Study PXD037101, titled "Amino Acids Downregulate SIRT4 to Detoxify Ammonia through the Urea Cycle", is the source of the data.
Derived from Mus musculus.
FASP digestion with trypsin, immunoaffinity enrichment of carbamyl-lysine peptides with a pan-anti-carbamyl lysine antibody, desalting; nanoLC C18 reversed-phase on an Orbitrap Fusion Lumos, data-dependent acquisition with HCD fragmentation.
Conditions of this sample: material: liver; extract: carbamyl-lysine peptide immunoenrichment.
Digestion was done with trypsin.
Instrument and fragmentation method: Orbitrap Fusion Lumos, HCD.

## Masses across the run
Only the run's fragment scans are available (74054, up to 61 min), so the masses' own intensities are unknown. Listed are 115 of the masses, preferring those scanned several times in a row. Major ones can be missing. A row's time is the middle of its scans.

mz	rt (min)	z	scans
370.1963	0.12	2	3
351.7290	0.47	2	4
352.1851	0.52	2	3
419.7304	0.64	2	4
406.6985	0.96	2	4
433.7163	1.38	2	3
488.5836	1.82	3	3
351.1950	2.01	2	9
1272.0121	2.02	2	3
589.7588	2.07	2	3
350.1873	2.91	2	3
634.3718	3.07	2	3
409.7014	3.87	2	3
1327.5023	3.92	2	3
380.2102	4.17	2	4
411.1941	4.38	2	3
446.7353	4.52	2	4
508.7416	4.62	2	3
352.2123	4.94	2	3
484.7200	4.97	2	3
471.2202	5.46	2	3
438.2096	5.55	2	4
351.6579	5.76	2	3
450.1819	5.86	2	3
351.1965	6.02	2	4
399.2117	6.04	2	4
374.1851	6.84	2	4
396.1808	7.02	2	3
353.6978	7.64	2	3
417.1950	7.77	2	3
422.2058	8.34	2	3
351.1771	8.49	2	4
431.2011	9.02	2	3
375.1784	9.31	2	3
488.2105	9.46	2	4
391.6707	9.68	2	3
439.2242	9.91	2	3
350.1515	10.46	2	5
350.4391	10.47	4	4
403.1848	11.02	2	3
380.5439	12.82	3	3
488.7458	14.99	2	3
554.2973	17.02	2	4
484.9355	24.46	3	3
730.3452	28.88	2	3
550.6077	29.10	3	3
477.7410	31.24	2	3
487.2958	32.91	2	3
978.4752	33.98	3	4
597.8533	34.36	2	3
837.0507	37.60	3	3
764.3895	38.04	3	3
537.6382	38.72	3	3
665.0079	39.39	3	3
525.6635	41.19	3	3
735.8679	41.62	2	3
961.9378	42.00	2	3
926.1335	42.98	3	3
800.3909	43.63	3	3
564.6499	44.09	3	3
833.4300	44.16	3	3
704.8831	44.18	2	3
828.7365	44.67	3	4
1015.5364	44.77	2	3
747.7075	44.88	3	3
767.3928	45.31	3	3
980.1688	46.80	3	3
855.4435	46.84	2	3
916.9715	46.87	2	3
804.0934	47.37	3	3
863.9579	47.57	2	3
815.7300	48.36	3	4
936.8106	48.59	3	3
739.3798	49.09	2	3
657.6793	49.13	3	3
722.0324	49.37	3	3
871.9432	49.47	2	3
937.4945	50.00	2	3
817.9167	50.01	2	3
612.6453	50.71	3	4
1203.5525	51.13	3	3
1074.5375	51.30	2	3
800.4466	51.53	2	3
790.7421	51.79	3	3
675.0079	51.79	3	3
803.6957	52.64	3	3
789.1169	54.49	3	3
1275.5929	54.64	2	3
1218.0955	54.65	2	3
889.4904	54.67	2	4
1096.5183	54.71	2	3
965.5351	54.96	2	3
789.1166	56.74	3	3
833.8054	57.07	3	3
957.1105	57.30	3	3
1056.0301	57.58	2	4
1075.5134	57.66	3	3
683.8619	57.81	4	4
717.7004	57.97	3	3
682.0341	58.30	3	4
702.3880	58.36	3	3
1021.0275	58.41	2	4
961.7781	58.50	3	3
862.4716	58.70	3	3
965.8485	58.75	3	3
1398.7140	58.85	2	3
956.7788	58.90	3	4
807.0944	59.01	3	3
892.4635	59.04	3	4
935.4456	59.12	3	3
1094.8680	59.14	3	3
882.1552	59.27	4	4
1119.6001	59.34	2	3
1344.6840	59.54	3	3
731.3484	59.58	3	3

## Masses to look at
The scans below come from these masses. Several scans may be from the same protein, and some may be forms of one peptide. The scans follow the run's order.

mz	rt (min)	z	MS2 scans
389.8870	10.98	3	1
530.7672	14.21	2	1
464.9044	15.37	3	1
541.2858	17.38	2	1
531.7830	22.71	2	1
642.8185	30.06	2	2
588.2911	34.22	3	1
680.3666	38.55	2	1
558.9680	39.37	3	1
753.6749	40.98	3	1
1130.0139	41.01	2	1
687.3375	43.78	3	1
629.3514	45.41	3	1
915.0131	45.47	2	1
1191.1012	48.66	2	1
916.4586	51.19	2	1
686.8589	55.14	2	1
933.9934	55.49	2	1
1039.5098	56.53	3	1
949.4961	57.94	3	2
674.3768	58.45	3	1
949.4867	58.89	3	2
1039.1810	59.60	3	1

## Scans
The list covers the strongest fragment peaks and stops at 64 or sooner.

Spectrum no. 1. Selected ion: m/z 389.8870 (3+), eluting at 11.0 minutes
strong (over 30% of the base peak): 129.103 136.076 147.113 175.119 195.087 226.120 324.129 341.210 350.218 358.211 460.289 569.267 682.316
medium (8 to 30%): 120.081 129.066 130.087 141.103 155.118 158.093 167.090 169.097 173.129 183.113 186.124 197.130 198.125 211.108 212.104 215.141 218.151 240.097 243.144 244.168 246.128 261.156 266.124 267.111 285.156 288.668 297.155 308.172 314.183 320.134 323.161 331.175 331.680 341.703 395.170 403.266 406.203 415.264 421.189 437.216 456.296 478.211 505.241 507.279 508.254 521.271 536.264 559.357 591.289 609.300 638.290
Call: LGHEATVGK(+57.02)AK (prob. 0.90)
Protein: ATP-citrate synthase (Acly, Q91V92)
Annotated peaks: 129.103 -> y1-18 | 130.087 -> y1-17 | 147.113 -> y1 | 218.151 -> y2 | 308.172 -> b3 | 314.183 -> int(GK(+57.02)A) | 324.129 -> int(GHE) | 395.170 -> int(GHEA) | 403.266 -> y3 | 437.216 -> b4 | 460.289 -> y4 | 508.254 -> b5 | 559.357 -> y5 | 591.289 -> b6-18 | 609.300 -> b6

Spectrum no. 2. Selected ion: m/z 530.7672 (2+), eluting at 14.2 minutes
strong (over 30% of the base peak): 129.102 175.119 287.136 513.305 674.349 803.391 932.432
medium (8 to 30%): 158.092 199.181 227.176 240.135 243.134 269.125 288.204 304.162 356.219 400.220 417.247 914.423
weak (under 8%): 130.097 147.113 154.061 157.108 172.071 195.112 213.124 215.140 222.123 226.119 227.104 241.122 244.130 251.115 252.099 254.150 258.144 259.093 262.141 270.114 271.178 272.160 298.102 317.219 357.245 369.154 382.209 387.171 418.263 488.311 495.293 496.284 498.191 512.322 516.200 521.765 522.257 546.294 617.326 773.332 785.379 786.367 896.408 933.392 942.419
Call: KEEGAEELR (prob. 0.99)
Protein: Cis-retinol/3alpha hydroxysterol short-chain dehydrogenase-like protein (Rdh16f2, Q8K3M1)
Annotated peaks: 157.108 -> y1-18 | 158.092 -> y1-17 | 175.119 -> y1 | 215.140 -> int(EL-28) | 240.135 -> b2-18 | 241.122 -> b2-17 | 243.134 -> int(EL) | 258.144 -> b2 | 259.093 -> int(EE) | 271.178 -> y2-17 | 288.204 -> y2 | 387.171 -> b7^2 | 400.220 -> y3-17 | 417.247 -> y3 | 521.765 -> precursor-18^2 | 522.257 -> precursor-17^2 | 546.294 -> y4 | 617.326 -> y5 | 674.349 -> y6 | 773.332 -> b7 | 785.379 -> y7-18 | 786.367 -> y7-17 | 803.391 -> y7 | 914.423 -> y8-18 | 932.432 -> y8

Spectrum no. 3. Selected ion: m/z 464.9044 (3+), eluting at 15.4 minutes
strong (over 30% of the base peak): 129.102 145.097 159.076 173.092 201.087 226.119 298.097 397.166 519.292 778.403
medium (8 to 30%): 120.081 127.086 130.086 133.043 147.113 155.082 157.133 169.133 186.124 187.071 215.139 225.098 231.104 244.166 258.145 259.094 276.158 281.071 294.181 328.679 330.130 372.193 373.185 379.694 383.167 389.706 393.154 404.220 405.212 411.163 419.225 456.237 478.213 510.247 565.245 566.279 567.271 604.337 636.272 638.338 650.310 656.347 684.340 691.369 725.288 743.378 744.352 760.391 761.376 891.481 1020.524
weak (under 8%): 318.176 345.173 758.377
Call: ATAEEISSK(+57.02)TGNK (prob. 0.90)
Protein: 2,4-dienoyl-CoA reductase [(3E)-enoyl-CoA-producing], mitochondrial (Decr1, Q9CQ62)
Annotated peaks: 129.102 -> y1-18 | 130.086 -> y1-17 | 145.097 -> a2 | 147.113 -> y1 | 155.082 -> b2-18 | 173.092 -> b2 | 226.119 -> b3-18 | 318.176 -> y3 | 330.130 -> int(AEE) | 389.706 -> y7^2 | 419.225 -> y4 | 566.279 -> y10-18^2 | 604.337 -> y5 | 691.369 -> y6 | 760.391 -> y7-18 | 761.376 -> y7-17 | 778.403 -> y7 | 891.481 -> y8 | 1020.524 -> y9

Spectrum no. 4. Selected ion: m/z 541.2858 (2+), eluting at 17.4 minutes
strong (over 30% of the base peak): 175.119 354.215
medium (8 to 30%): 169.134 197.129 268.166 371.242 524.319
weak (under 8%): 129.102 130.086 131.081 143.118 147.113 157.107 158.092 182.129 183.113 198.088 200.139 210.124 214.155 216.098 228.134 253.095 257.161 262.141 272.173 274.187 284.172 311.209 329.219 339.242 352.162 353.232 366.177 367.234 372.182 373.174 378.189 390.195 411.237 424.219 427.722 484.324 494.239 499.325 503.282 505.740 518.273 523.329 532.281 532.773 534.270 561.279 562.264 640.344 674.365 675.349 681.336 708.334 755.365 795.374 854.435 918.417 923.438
Call: QVVDHLQDK (prob. 0.99)
Protein: Cis-retinol/3alpha hydroxysterol short-chain dehydrogenase-like protein (Rdh16f2, Q8K3M1)
Annotated peaks: 129.102 -> y1-18 | 130.086 -> y1-17 | 147.113 -> y1 | 200.139 -> a2 | 210.124 -> b2-18 | 228.134 -> b2 | 262.141 -> y2 | 352.162 -> int(VDH) | 366.177 -> int(DHL) | 372.182 -> y3-18 | 373.174 -> y3-17 | 378.189 -> y6^2 | 390.195 -> y3 | 424.219 -> b4-18 | 427.722 -> y7^2 | 494.239 -> int(DHLQ) | 503.282 -> y4 | 532.281 -> precursor-18^2 | 532.773 -> precursor-17^2 | 561.279 -> b5-18 | 562.264 -> b5-17 | 640.344 -> y5 | 674.365 -> b6-18 | 675.349 -> b6-17 | 755.365 -> y6 | 854.435 -> y7 | 918.417 -> b8-17

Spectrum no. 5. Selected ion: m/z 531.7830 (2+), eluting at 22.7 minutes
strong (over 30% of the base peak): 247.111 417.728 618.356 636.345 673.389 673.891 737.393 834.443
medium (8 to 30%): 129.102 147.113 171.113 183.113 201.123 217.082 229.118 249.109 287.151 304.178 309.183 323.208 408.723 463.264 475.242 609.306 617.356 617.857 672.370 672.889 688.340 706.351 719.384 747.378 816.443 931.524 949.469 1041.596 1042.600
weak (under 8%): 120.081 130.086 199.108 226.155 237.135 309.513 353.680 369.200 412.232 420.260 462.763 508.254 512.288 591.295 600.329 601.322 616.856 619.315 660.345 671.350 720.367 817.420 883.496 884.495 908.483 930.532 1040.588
Call: LDPTGRFEK (prob. 0.99)
Protein: 2,4-dienoyl-CoA reductase [(3E)-enoyl-CoA-producing], mitochondrial (Decr1, Q9CQ62)
Annotated peaks: 120.081 -> imm(F) | 129.102 -> y1-18 | 130.086 -> y1-17 | 147.113 -> y1 | 171.113 -> int(PT-28) | 199.108 -> int(PT) | 201.123 -> a2 | 229.118 -> b2 | 304.178 -> int(RF) | 369.200 -> y6^2 | 408.723 -> y7-18^2 | 412.232 -> int(PTGR) | 417.728 -> y7^2 | 475.242 -> y8^2 | 619.315 -> y5-17 | 636.345 -> y5 | 688.340 -> int(PTGRFE) | 719.384 -> y6-18 | 720.367 -> y6-17 | 737.393 -> y6 | 816.443 -> y7-18 | 817.420 -> y7-17 | 834.443 -> y7 | 949.469 -> y8

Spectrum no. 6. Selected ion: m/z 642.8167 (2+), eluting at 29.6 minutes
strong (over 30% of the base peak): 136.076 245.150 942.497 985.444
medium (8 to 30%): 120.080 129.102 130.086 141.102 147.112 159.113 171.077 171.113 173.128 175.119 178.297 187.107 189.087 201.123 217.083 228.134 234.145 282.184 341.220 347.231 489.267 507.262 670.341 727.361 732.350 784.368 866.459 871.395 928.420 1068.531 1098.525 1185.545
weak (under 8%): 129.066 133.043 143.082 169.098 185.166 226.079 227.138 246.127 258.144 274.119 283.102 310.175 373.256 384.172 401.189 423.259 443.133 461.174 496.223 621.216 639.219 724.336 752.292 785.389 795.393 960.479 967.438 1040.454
Call: VSLGGSGGYC(+57.02)ISK (prob. 0.99)
Protein: Cis-retinol/3alpha hydroxysterol short-chain dehydrogenase-like protein (Rdh16f2, Q8K3M1)
Annotated peaks: 129.102 -> y1-18 | 130.086 -> y1-17 | 133.043 -> imm(C(cam)) | 136.076 -> imm(Y) | 147.112 -> y1 | 159.113 -> a2 | 169.098 -> b2-18 | 171.113 -> int(LG) | 173.128 -> int(SL-28) | 187.107 -> b2 | 201.123 -> int(SL) | 228.134 -> int(LGG) | 234.145 -> y2 | 258.144 -> int(SLG) | 282.184 -> b3-18 | 347.231 -> y3 | 384.172 -> y7-17^2 | 507.262 -> y4 | 784.368 -> y7 | 871.395 -> y8 | 928.420 -> y9 | 967.438 -> y10-18 | 985.444 -> y10 | 1098.525 -> y11 | 1185.545 -> y12

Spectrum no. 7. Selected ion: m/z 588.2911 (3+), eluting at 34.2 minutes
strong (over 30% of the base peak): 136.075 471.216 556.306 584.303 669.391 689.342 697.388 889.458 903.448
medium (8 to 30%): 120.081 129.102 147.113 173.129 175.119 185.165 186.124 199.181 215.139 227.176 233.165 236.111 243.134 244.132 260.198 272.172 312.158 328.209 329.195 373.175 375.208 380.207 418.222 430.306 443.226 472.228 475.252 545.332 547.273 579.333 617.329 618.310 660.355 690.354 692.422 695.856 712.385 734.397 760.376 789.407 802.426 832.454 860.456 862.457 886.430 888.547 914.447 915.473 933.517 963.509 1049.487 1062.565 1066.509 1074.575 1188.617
Call: SGVEAMNK(+57.02)SLAAEWGR (prob. 0.90)
Protein: 2,4-dienoyl-CoA reductase [(3E)-enoyl-CoA-producing], mitochondrial (Decr1, Q9CQ62)
Annotated peaks: 175.119 -> y1 | 244.132 -> b3 | 373.175 -> b4 | 418.222 -> y3 | 472.228 -> b9-18^2 | 547.273 -> y4 | 618.310 -> y5 | 689.342 -> y6 | 695.856 -> y12^2 | 760.376 -> y13^2 | 802.426 -> y7 | 889.458 -> y8 | 1074.575 -> y9 | 1188.617 -> y10

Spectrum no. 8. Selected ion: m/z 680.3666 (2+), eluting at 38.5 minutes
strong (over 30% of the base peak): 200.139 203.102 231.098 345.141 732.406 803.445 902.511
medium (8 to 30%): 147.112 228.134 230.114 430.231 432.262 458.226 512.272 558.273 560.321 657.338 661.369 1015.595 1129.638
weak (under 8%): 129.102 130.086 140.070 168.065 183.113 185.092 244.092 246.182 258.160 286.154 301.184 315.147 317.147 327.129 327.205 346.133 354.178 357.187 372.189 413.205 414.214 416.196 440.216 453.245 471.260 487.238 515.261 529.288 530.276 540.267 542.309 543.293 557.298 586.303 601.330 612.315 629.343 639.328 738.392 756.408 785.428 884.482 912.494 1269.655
Call: TENIVAATQWVK (prob. 0.99)
Protein: Cis-retinol/3alpha hydroxysterol short-chain dehydrogenase-like protein (Rdh16f2, Q8K3M1)
Annotated peaks: 129.102 -> y1-18 | 130.086 -> y1-17 | 147.112 -> y1 | 200.139 -> int(NI-28) | 203.102 -> a2 | 228.134 -> int(NI) | 230.114 -> int(TQ) | 231.098 -> b2 | 244.092 -> int(EN) | 246.182 -> y2 | 258.160 -> int(WV-28) | 286.154 -> int(WV) | 315.147 -> int(QW) | 317.147 -> a3 | 327.129 -> b3-18 | 327.205 -> int(NIV) | 345.141 -> b3 | 372.189 -> int(AATQ) | 414.214 -> int(QWV) | 416.196 -> int(TQW) | 430.231 -> a4 | 432.262 -> y3 | 440.216 -> b4-18 | 458.226 -> b4 | 515.261 -> int(TQWV) | 540.267 -> b5-17 | 542.309 -> y4-18 | 543.293 -> y4-17 | 557.298 -> b5 | 560.321 -> y4 | 661.369 -> y5 | 732.406 -> y6 | 785.428 -> y7-18 | 803.445 -> y7 | 902.511 -> y8 | 1015.595 -> y9 | 1129.638 -> y10

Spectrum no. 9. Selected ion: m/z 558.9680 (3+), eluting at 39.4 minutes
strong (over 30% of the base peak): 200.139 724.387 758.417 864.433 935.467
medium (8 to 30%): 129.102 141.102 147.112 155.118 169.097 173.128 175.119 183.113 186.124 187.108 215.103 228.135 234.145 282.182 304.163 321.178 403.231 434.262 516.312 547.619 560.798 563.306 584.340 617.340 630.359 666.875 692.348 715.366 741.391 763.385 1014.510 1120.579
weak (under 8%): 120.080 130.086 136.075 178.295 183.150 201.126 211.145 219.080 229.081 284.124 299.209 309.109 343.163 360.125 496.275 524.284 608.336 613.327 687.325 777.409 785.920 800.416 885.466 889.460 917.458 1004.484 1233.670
Call: NIDVLK(+57.02)ATAEEISSK (prob. 0.90)
Protein: 2,4-dienoyl-CoA reductase [(3E)-enoyl-CoA-producing], mitochondrial (Decr1, Q9CQ62)
Annotated peaks: 129.102 -> y1-18 | 130.086 -> y1-17 | 147.112 -> y1 | 173.128 -> int(IS-28) | 183.113 -> int(IS-18) | 187.108 -> int(DV-28) | 200.139 -> a2 | 201.126 -> int(IS) | 215.103 -> int(DV) | 228.135 -> b2 | 234.145 -> y2 | 299.209 -> int(LK(+57.02)) | 321.178 -> y3 | 343.163 -> b3 | 434.262 -> y4 | 560.798 -> y10^2 | 563.306 -> y5 | 608.336 -> y11-18^2 | 617.340 -> y11^2 | 666.875 -> y12^2 | 692.348 -> y6 | 724.387 -> y13^2 | 763.385 -> y7 | 864.433 -> y8 | 917.458 -> y9-18 | 935.467 -> y9 | 1120.579 -> y10 | 1233.670 -> y11

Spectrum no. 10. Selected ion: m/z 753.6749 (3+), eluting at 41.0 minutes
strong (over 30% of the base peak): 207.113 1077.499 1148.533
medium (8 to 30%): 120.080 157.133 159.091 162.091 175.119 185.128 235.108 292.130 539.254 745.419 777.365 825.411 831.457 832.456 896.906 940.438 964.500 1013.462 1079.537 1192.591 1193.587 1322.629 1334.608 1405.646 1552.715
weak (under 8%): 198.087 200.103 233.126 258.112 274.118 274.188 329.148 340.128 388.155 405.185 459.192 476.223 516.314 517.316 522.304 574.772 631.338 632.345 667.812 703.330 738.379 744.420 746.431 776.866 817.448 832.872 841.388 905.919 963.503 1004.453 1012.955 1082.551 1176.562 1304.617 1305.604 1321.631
Call: SFGSAQEFAWAHDSSEYAIR (prob. 0.99)
Protein: Coatomer subunit beta' (Copb2, O55029)
Annotated peaks: 120.080 -> imm(F) | 159.091 -> imm(W) | 175.119 -> y1 | 200.103 -> int(AQ) | 207.113 -> a2 | 235.108 -> b2 | 274.118 -> b3-18 | 292.130 -> b3 | 329.148 -> int(AQE) | 340.128 -> int(HDS) | 522.304 -> y4 | 539.254 -> y9^2 | 574.772 -> y10^2 | 667.812 -> y11^2 | 703.330 -> y12^2 | 738.379 -> y6 | 776.866 -> y13^2 | 777.365 -> y13^2 13C | 825.411 -> y7 | 832.872 -> y14-17^2 | 841.388 -> y14^2 | 896.906 -> y15-17^2 | 940.438 -> y8 | 1004.453 -> y18-17^2 | 1012.955 -> y18^2 | 1013.462 -> y18^2 13C | 1077.499 -> y9 | 1148.533 -> y10 | 1334.608 -> y11 | 1405.646 -> y12 | 1552.715 -> y13
Probable co-eluting peptide: ALENNMSLDEIVR (2+), giving 185.128 -> b2 | 274.188 -> y2 | 516.314 -> y4 | 631.338 -> y5 | 744.420 -> y6 | 831.457 -> y7

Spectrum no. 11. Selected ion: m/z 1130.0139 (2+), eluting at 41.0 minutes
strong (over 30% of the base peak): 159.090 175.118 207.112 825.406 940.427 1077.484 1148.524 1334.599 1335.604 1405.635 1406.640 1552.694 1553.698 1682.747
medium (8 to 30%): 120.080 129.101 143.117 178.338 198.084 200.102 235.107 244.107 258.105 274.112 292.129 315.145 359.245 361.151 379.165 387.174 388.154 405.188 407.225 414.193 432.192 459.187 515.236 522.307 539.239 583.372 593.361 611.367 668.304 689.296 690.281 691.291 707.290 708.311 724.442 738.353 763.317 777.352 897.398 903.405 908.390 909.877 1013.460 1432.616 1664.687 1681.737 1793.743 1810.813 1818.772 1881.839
The same neutral mass as scan 10, in a different charge state and at about the same time. Recurring here: that scan's y4, y7, y8, y9, y10, y11, y12 and y13.
Call: SFGSAQEFAWAHDSSEYAIR (prob. 0.99)
Protein: Coatomer subunit beta' (Copb2, O55029)
Annotated peaks: 120.080 -> imm(F) | 159.090 -> imm(W) | 175.118 -> y1 | 200.102 -> int(AQ) | 207.112 -> a2 | 235.107 -> b2 | 258.105 -> int(QE) | 274.112 -> b3-18 | 292.129 -> b3 | 359.245 -> y3 | 361.151 -> b4-18 | 379.165 -> b4 | 405.188 -> int(FAW) | 432.192 -> b5-18 | 522.307 -> y4 | 689.296 -> b7-18 | 690.281 -> b7-17 | 707.290 -> b7 | 825.406 -> y7 | 908.390 -> b9-17 | 940.427 -> y8 | 1077.484 -> y9 | 1148.524 -> y10 | 1334.599 -> y11 | 1335.604 -> y11 13C | 1405.635 -> y12 | 1406.640 -> y12 13C | 1552.694 -> y13 | 1681.737 -> y14

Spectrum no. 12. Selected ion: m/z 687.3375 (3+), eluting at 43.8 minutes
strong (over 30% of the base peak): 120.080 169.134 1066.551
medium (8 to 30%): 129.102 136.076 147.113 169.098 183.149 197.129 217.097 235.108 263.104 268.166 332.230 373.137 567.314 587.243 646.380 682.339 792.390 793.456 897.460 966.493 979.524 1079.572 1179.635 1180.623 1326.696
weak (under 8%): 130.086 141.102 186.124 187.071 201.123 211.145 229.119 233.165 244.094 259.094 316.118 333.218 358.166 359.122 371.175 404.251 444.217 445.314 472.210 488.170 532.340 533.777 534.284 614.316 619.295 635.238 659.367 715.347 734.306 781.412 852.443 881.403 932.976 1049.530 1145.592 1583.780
Call: FDGGEEVFLSGEFNSLK(+57.02)K (prob. 0.90)
Protein: 2,4-dienoyl-CoA reductase [(3E)-enoyl-CoA-producing], mitochondrial (Decr1, Q9CQ62)
Annotated peaks: 120.080 -> imm(F) | 129.102 -> y1-18 | 130.086 -> y1-17 | 147.113 -> y1 | 187.071 -> int(GE) | 201.123 -> int(LS) | 229.119 -> int(EV) | 235.108 -> a2 | 244.094 -> int(GGE) | 259.094 -> int(EE) | 263.104 -> b2 | 332.230 -> y2 | 359.122 -> int(DGGE) | 373.137 -> int(GGEE) | 445.314 -> y3 | 488.170 -> b5-18 | 532.340 -> y4 | 533.777 -> y9^2 | 635.238 -> b6 | 646.380 -> y5 | 734.306 -> b7 | 793.456 -> y6 | 979.524 -> y8 | 1049.530 -> y9-17 | 1066.551 -> y9 | 1179.635 -> y10 | 1326.696 -> y11

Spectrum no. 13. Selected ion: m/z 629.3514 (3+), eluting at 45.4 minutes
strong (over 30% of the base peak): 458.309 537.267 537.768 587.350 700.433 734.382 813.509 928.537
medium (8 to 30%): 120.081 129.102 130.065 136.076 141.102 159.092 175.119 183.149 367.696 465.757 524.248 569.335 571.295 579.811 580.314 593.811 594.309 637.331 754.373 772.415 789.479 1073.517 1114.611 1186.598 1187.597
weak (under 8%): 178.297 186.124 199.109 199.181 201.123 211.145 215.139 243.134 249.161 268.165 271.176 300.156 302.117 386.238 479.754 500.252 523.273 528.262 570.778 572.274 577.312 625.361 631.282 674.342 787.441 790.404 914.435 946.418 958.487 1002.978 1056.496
Call: K(+57.02)VTKEEWDIIEGLIR (prob. 0.70); alternatively (+57.02)-KVTKEEWDIIEGLIR (prob. 0.10); alternatively KVTK(+57.02)EEWDIIEGLIR (prob. 0.05)
Too few site-determining ions to place the modification firmly.
Protein: 2,4-dienoyl-CoA reductase [(3E)-enoyl-CoA-producing], mitochondrial (Decr1, Q9CQ62)
Annotated peaks (best match): 159.092 -> imm(W) | 175.119 -> y1 | 201.123 -> int(VT) | 215.139 -> int(IE-28) | 243.134 -> int(IE) | 249.161 -> b4-17^2 | 268.165 -> b2-17 | 271.176 -> y2-17 | 300.156 -> int(IEG) | 386.238 -> b3 | 458.309 -> y4 | 479.754 -> b7^2 | 528.262 -> b8-18^2 | 537.267 -> b8^2 | 537.768 -> b8^2 13C | 569.335 -> y5-18 | 587.350 -> y5 | 593.811 -> b9^2 | 594.309 -> b9^2 13C | 625.361 -> b5-18 | 700.433 -> y6 | 734.382 -> b12-18^2 | 772.415 -> b6 | 813.509 -> y7 | 928.537 -> y8 | 958.487 -> b7 | 1056.496 -> b8-17 | 1073.517 -> b8 | 1114.611 -> y9 | 1186.598 -> b9 | 1187.597 -> b9 13C

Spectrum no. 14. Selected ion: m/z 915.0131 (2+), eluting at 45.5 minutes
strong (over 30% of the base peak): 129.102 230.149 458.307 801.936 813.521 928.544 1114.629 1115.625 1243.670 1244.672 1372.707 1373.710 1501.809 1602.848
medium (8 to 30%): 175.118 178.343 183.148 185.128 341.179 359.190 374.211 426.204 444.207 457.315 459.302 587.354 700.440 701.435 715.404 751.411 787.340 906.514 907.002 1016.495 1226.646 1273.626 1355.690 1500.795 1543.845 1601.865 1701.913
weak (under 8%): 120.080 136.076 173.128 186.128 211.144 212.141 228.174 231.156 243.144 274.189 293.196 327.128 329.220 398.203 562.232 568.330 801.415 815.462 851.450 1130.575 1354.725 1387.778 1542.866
Call: KVTKEEWDIIEGLIR (prob. 0.99)
Protein: 2,4-dienoyl-CoA reductase [(3E)-enoyl-CoA-producing], mitochondrial (Decr1, Q9CQ62)
Annotated peaks: 175.118 -> y1 | 211.144 -> b2-17 | 228.174 -> b2 | 329.220 -> b3 | 359.190 -> int(TKE) | 457.315 -> b4 | 458.307 -> y4 | 587.354 -> y5 | 700.440 -> y6 | 715.404 -> b6 | 801.415 -> y13^2 | 813.521 -> y7 | 906.514 -> precursor-17^2 | 928.544 -> y8 | 1016.495 -> b8 | 1114.629 -> y9 | 1226.646 -> y10-17 | 1243.670 -> y10 | 1354.725 -> y11-18 | 1355.690 -> y11-17 | 1372.707 -> y11 | 1500.795 -> y12 | 1601.865 -> y13

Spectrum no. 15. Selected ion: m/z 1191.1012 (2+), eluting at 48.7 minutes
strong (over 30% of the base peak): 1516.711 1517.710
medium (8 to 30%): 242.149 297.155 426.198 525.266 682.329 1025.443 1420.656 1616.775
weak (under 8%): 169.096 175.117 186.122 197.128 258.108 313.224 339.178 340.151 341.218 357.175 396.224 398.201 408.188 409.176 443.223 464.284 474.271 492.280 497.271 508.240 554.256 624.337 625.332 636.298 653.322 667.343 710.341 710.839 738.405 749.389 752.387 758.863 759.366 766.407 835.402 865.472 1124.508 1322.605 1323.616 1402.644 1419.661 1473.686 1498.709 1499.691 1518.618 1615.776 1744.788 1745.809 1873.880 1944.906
Call: GAIVPAQEVPPPTVPMDYSWAR (prob. 0.90)
Protein: ATP-citrate synthase (Acly, Q91V92)
Annotated peaks: 175.117 -> y1 | 242.149 -> b3 | 297.155 -> int(PAQ) | 313.224 -> a4 | 341.218 -> b4 | 357.175 -> int(QEV) | 396.224 -> int(VPAQ) | 426.198 -> int(PAQE) | 492.280 -> int(PPPTV) | 525.266 -> int(PAQEV) | 682.329 -> y5 | 710.341 -> y12^2 | 710.839 -> y12^2 13C | 738.405 -> a8 | 749.389 -> b8-17 | 758.863 -> y13^2 | 759.366 -> y13^2 13C | 766.407 -> b8 | 865.472 -> b9 | 1025.443 -> y8 | 1124.508 -> y9 | 1322.605 -> y11 | 1323.616 -> y11 13C | 1402.644 -> y12-17 | 1419.661 -> y12 | 1420.656 -> y12 13C | 1498.709 -> y13-18 | 1499.691 -> y13-17 | 1516.711 -> y13 | 1517.710 -> y13 13C | 1615.776 -> y14

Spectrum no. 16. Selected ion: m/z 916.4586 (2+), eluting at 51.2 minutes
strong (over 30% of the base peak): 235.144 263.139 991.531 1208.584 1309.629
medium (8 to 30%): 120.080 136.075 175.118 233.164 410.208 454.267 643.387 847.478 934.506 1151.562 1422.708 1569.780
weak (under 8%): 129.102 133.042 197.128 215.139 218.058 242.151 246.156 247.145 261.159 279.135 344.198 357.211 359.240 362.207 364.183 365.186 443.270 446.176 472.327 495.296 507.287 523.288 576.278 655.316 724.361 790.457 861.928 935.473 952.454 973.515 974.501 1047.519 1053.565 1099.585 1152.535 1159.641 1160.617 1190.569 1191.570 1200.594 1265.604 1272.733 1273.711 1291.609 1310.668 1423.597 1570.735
Call: YVFITGC(+57.02)GSGFGNLLAR (prob. 0.99)
Protein: Cis-retinol/3alpha hydroxysterol short-chain dehydrogenase-like protein (Rdh16f2, Q8K3M1)
Annotated peaks: 120.080 -> imm(F) | 133.042 -> imm(C(cam)) | 136.075 -> imm(Y) | 175.118 -> y1 | 197.128 -> int(IT-18) | 215.139 -> int(IT) | 218.058 -> int(GC(+57.02)) | 233.164 -> int(FI-28) | 235.144 -> a2 | 246.156 -> y2 | 247.145 -> int(VF) | 261.159 -> int(FI) | 263.139 -> b2 | 344.198 -> int(FIT-18) | 359.240 -> y3 | 362.207 -> int(FIT) | 410.208 -> b3 | 472.327 -> y4 | 495.296 -> a4 | 523.288 -> b4 | 576.278 -> y11^2 | 643.387 -> y6 | 655.316 -> y13^2 | 790.457 -> y7 | 847.478 -> y8 | 934.506 -> y9 | 973.515 -> y10-18 | 974.501 -> y10-17 | 991.531 -> y10 | 1151.562 -> y11 | 1190.569 -> y12-18 | 1191.570 -> y12-18 13C | 1208.584 -> y12 | 1291.609 -> y13-18 | 1309.629 -> y13 | 1422.708 -> y14 | 1569.780 -> y15

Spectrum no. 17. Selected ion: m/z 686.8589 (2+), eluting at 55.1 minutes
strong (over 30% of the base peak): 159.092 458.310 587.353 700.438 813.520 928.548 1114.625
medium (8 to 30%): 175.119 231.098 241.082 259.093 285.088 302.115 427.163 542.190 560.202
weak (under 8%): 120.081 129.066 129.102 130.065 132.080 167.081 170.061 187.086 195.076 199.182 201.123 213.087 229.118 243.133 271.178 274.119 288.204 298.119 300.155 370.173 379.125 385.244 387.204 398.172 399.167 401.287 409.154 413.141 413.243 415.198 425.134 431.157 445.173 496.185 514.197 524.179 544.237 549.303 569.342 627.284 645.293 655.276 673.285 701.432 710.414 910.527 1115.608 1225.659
Against scan 14, the neutral mass is about 456.31 Da lighter. Recurring here: that scan's y1, y4, y5, y6, y7, y8 and y9. Shifted by that mass: scan 14's b6 to 259.093 (b2 here).
Call: EEWDIIEGLIR (prob. 0.99)
Protein: 2,4-dienoyl-CoA reductase [(3E)-enoyl-CoA-producing], mitochondrial (Decr1, Q9CQ62)
Annotated peaks: 159.092 -> imm(W) | 175.119 -> y1 | 201.123 -> int(DI-28) | 229.118 -> int(DI) | 231.098 -> a2 | 241.082 -> b2-18 | 243.133 -> int(IE) | 259.093 -> b2 | 271.178 -> y2-17 | 274.119 -> int(WD-28) | 288.204 -> y2 | 300.155 -> int(IEG) | 302.115 -> int(WD) | 401.287 -> y3 | 413.243 -> int(IIEG) | 415.198 -> int(WDI) | 427.163 -> b3-18 | 431.157 -> int(EWD) | 445.173 -> b3 | 458.310 -> y4 | 542.190 -> b4-18 | 549.303 -> y9-17^2 | 560.202 -> b4 | 569.342 -> y5-18 | 587.353 -> y5 | 645.293 -> a5 | 655.276 -> b5-18 | 673.285 -> b5 | 700.438 -> y6 | 813.520 -> y7 | 928.548 -> y8 | 1114.625 -> y9 | 1225.659 -> y10-18

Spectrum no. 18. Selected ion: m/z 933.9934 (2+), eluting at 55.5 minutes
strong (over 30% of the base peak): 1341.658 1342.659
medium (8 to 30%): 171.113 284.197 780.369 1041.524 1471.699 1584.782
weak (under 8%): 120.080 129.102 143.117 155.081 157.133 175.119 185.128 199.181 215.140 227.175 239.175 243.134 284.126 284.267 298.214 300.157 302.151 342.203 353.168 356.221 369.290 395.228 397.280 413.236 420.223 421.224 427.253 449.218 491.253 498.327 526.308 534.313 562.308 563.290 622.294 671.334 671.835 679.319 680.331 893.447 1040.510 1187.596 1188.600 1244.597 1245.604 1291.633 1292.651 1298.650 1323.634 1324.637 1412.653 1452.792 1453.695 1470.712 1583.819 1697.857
Call: VAIIEPGFFLTGMASSAR (prob. 0.99)
Protein: Cis-retinol/3alpha hydroxysterol short-chain dehydrogenase-like protein (Rdh16f2, Q8K3M1)
Annotated peaks: 120.080 -> imm(F) | 143.117 -> a2 | 171.113 -> b2 | 175.119 -> y1 | 284.126 -> int(EPG) | 284.197 -> b3 | 298.214 -> int(AII) | 302.151 -> int(PGF) | 356.221 -> int(IIE) | 397.280 -> b4 | 420.223 -> y4 | 427.253 -> int(AIIE) | 449.218 -> int(PGFF) | 491.253 -> y5 | 622.294 -> y6 | 671.334 -> y13^2 | 679.319 -> y7 | 780.369 -> y8 | 893.447 -> y9 | 1040.510 -> y10 | 1187.596 -> y11 | 1244.597 -> y12 | 1323.634 -> y13-18 | 1324.637 -> y13-17 | 1341.658 -> y13 | 1453.695 -> y14-17 | 1470.712 -> y14 | 1583.819 -> y15

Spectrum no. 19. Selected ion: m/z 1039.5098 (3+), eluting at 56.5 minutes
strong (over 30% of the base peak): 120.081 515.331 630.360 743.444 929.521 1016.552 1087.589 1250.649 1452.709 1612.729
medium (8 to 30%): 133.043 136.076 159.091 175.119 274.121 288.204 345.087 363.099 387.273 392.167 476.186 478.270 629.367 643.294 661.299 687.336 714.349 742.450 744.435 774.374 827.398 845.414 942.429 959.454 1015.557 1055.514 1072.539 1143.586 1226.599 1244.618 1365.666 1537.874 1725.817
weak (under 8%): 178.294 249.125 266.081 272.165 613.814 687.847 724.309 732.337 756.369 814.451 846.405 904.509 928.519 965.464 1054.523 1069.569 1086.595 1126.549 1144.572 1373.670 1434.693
Call: LGTMEELANLATFLC(+57.02)SDYASWIN(+0.98)GAVIR (prob. 0.99)
Protein: 2,4-dienoyl-CoA reductase [(3E)-enoyl-CoA-producing], mitochondrial (Decr1, Q9CQ62)
Annotated peaks: 120.081 -> imm(F) | 133.043 -> imm(C(cam)) | 136.076 -> imm(Y) | 159.091 -> imm(W) | 175.119 -> y1 | 249.125 -> int(TF) | 272.165 -> b3 | 274.121 -> int(LC(+57.02)) | 288.204 -> y2 | 345.087 -> int(C(+57.02)SD-18) | 363.099 -> int(C(+57.02)SD) | 387.273 -> y3 | 515.331 -> y5 | 630.360 -> y6 | 743.444 -> y7 | 756.369 -> b7-18 | 774.374 -> b7 | 827.398 -> b8-18 | 845.414 -> b8 | 929.521 -> y8 | 942.429 -> b9-17 | 959.454 -> b9 | 1016.552 -> y9 | 1054.523 -> b10-18 | 1055.514 -> b10-17 | 1069.569 -> y10-18 | 1072.539 -> b10 | 1087.589 -> y10 | 1126.549 -> b11-17 | 1143.586 -> b11 | 1226.599 -> b12-18 | 1244.618 -> b12 | 1250.649 -> y11 | 1365.666 -> y12 | 1373.670 -> b13-18 | 1434.693 -> y13-18 | 1452.709 -> y13 | 1612.729 -> y14 | 1725.817 -> y15

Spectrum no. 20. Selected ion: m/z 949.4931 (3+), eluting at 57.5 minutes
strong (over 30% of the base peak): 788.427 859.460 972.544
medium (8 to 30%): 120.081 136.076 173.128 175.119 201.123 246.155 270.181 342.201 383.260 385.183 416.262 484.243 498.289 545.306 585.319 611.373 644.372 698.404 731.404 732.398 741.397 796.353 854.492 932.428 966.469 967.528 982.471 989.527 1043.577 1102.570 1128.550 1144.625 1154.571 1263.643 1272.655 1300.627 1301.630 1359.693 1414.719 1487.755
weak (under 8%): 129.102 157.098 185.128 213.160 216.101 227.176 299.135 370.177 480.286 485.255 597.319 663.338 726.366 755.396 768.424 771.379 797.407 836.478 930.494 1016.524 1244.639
Call: GVLLDISGVLC(+57.02)DSSASGATAIAGSVEAVAR (prob. 0.99)
Protein: Phospholysine phosphohistidine inorganic pyrophosphate phosphatase (Lhpp, Q9D7I5)
Annotated peaks: 129.102 -> a2 | 157.098 -> b2 | 173.128 -> int(IS-28) | 175.119 -> y1 | 185.128 -> int(AI) | 201.123 -> int(IS) | 213.160 -> int(VL) | 227.176 -> int(LL) | 246.155 -> y2 | 270.181 -> b3 | 342.201 -> int(LLD) | 383.260 -> b4 | 416.262 -> y4 | 480.286 -> b5-18 | 498.289 -> b5 | 545.306 -> y5 | 611.373 -> b6 | 644.372 -> y6 | 698.404 -> b7 | 731.404 -> y7 | 788.427 -> y8 | 836.478 -> b9-18 | 854.492 -> b9 | 859.460 -> y9 | 972.544 -> y10 | 1043.577 -> y11 | 1144.625 -> y12 | 1487.755 -> b15

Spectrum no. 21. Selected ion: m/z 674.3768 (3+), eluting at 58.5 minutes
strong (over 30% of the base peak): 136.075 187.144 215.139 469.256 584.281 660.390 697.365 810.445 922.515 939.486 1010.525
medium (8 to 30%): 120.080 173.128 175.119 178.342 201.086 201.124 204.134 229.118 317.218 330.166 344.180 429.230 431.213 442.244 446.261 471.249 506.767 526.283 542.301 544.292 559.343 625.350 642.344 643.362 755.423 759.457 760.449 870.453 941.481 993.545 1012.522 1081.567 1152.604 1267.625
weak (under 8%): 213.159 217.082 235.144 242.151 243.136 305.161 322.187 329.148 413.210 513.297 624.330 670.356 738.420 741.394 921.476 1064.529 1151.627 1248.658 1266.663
Call: TITDIVLNGTAYVTLEIGK (prob. 0.99)
Protein: 2,4-dienoyl-CoA reductase [(3E)-enoyl-CoA-producing], mitochondrial (Decr1, Q9CQ62)
Annotated peaks: 136.075 -> imm(Y) | 187.144 -> a2 | 204.134 -> y2 | 215.139 -> b2 | 317.218 -> y3 | 322.187 -> y6-17^2 | 330.166 -> int(ITD) | 344.180 -> int(TLE) | 429.230 -> y4-17 | 431.213 -> b4 | 446.261 -> y4 | 526.283 -> b5-18 | 544.292 -> b5 | 559.343 -> y5 | 624.330 -> y12-18^2 | 625.350 -> b6-18 | 643.362 -> b6 | 660.390 -> y6 | 759.457 -> y7 | 922.515 -> y8 | 993.545 -> y9 | 1081.567 -> b11-18 | 1151.627 -> y11 | 1248.658 -> y12-17
Probable co-eluting peptide: TVIQAEIDAAAELIDFFR (3+), giving 175.119 -> y1 | 201.124 -> b2 | 469.256 -> y3 | 584.281 -> y4 | 642.344 -> b6 | 697.365 -> y5 | 755.423 -> b7 | 810.445 -> y6 | 870.453 -> b8 | 939.486 -> y7 | 1010.525 -> y8 | 1012.522 -> b10 | 1152.604 -> y10 | 1267.625 -> y11

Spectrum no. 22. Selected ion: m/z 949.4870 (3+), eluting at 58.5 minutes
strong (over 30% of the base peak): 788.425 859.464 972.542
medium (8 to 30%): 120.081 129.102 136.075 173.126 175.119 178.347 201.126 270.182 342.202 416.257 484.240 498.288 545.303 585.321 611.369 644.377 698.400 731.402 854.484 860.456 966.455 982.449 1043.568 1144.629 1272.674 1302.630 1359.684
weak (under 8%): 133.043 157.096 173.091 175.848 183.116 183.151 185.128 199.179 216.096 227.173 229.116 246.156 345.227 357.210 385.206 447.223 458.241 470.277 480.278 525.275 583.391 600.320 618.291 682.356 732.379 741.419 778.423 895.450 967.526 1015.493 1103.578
The same precursor as scan 20. Shared peaks include that scan's y5, y6, y7, y8, y9, y10, y11 and y12.
Call: GVLLDISGVLC(+57.02)DSSASGATAIAGSVEAVAR (prob. 0.99)
Protein: Phospholysine phosphohistidine inorganic pyrophosphate phosphatase (Lhpp, Q9D7I5)
Annotated peaks: 129.102 -> a2 | 133.043 -> imm(C(cam)) | 157.096 -> b2 | 173.091 -> int(AT) | 175.119 -> y1 | 185.128 -> int(AI) | 199.179 -> int(LL-28) | 216.096 -> int(ASG) | 227.173 -> int(LL) | 229.116 -> int(LD) | 246.156 -> y2 | 270.182 -> b3 | 342.202 -> int(LLD) | 345.227 -> y3 | 357.210 -> int(ISGV) | 416.257 -> y4 | 480.278 -> b5-18 | 498.288 -> b5 | 545.303 -> y5 | 611.369 -> b6 | 644.377 -> y6 | 698.400 -> b7 | 731.402 -> y7 | 788.425 -> y8 | 854.484 -> b9 | 859.464 -> y9 | 972.542 -> y10 | 1043.568 -> y11 | 1144.629 -> y12 | 1272.674 -> y14

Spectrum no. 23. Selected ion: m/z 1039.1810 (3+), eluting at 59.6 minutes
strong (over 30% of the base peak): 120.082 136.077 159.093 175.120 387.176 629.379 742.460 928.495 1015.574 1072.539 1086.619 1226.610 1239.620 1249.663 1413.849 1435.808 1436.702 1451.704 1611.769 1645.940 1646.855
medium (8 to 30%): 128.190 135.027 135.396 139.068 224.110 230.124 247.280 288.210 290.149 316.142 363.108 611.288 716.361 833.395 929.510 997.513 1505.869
Against scan 19, the neutral mass is about 0.99 Da lighter. The peaks in common include scan 19's b10 and y1. Shifted by that mass: that scan's y6 to 629.379, y7 to 742.460, y9 to 1015.574, y10 to 1086.619, y11 to 1249.663.
Call: LGTMEELANLATFLC(+57.02)SDYASWINGAVIR (prob. 0.90)
Protein: 2,4-dienoyl-CoA reductase [(3E)-enoyl-CoA-producing], mitochondrial (Decr1, Q9CQ62)
Annotated peaks: 120.082 -> imm(F) | 136.077 -> imm(Y) | 159.093 -> imm(W) | 175.120 -> y1 | 629.379 -> y6 | 742.460 -> y7 | 1015.574 -> y9 | 1072.539 -> b10 | 1086.619 -> y10 | 1226.610 -> b12-18 | 1249.663 -> y11 | 1611.769 -> y14

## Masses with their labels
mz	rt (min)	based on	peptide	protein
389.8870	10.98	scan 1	LGHEATVGK(+57.02)AK	Acly
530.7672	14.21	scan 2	KEEGAEELR	Rdh16f2
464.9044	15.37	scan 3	ATAEEISSK(+57.02)TGNK	Decr1
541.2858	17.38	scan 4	QVVDHLQDK	Rdh16f2
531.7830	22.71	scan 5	LDPTGRFEK	Decr1
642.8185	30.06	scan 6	VSLGGSGGYC(+57.02)ISK	Rdh16f2
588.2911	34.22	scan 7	SGVEAMNK(+57.02)SLAAEWGR	Decr1
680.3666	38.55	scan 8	TENIVAATQWVK	Rdh16f2
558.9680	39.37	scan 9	NIDVLK(+57.02)ATAEEISSK	Decr1
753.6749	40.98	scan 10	SFGSAQEFAWAHDSSEYAIR	Copb2
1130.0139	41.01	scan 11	SFGSAQEFAWAHDSSEYAIR	Copb2
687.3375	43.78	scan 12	FDGGEEVFLSGEFNSLK(+57.02)K	Decr1
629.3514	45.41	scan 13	K(+57.02)VTKEEWDIIEGLIR (site uncertain)	Decr1
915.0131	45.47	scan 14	KVTKEEWDIIEGLIR	Decr1
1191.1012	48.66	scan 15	GAIVPAQEVPPPTVPMDYSWAR	Acly
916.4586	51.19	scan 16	YVFITGC(+57.02)GSGFGNLLAR	Rdh16f2
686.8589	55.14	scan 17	EEWDIIEGLIR	Decr1
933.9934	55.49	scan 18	VAIIEPGFFLTGMASSAR	Rdh16f2
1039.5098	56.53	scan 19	LGTMEELANLATFLC(+57.02)SDYASWIN(+0.98)GAVIR	Decr1
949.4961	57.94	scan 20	GVLLDISGVLC(+57.02)DSSASGATAIAGSVEAVAR	Lhpp
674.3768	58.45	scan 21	TITDIVLNGTAYVTLEIGK	Decr1
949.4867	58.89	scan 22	GVLLDISGVLC(+57.02)DSSASGATAIAGSVEAVAR	Lhpp
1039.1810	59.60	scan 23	LGTMEELANLATFLC(+57.02)SDYASWINGAVIR	Decr1

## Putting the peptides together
- Scans 1 and 15: 2 peptides of ATP-citrate synthase (Acly, Q91V92). These scans cover residues 89-99 and 798-819 of its 1091 residues.
- Scans 2, 4, 6, 8, 16 and 18: 6 peptides of Cis-retinol/3alpha hydroxysterol short-chain dehydrogenase-like protein (Rdh16f2, Q8K3M1). These scans cover residues 22-47, 62-70, 87-98, 169-181 and 202-219 of its 318 residues.
- Scans 3, 5, 7, 9, 12, 13, 14, 17, 19, 21 and 23: 9 peptides of 2,4-dienoyl-CoA reductase [(3E)-enoyl-CoA-producing], mitochondrial (Decr1, Q9CQ62). These scans cover residues 92-110, 163-181, 215-230, 252-260 and 271-330 of its 335 residues.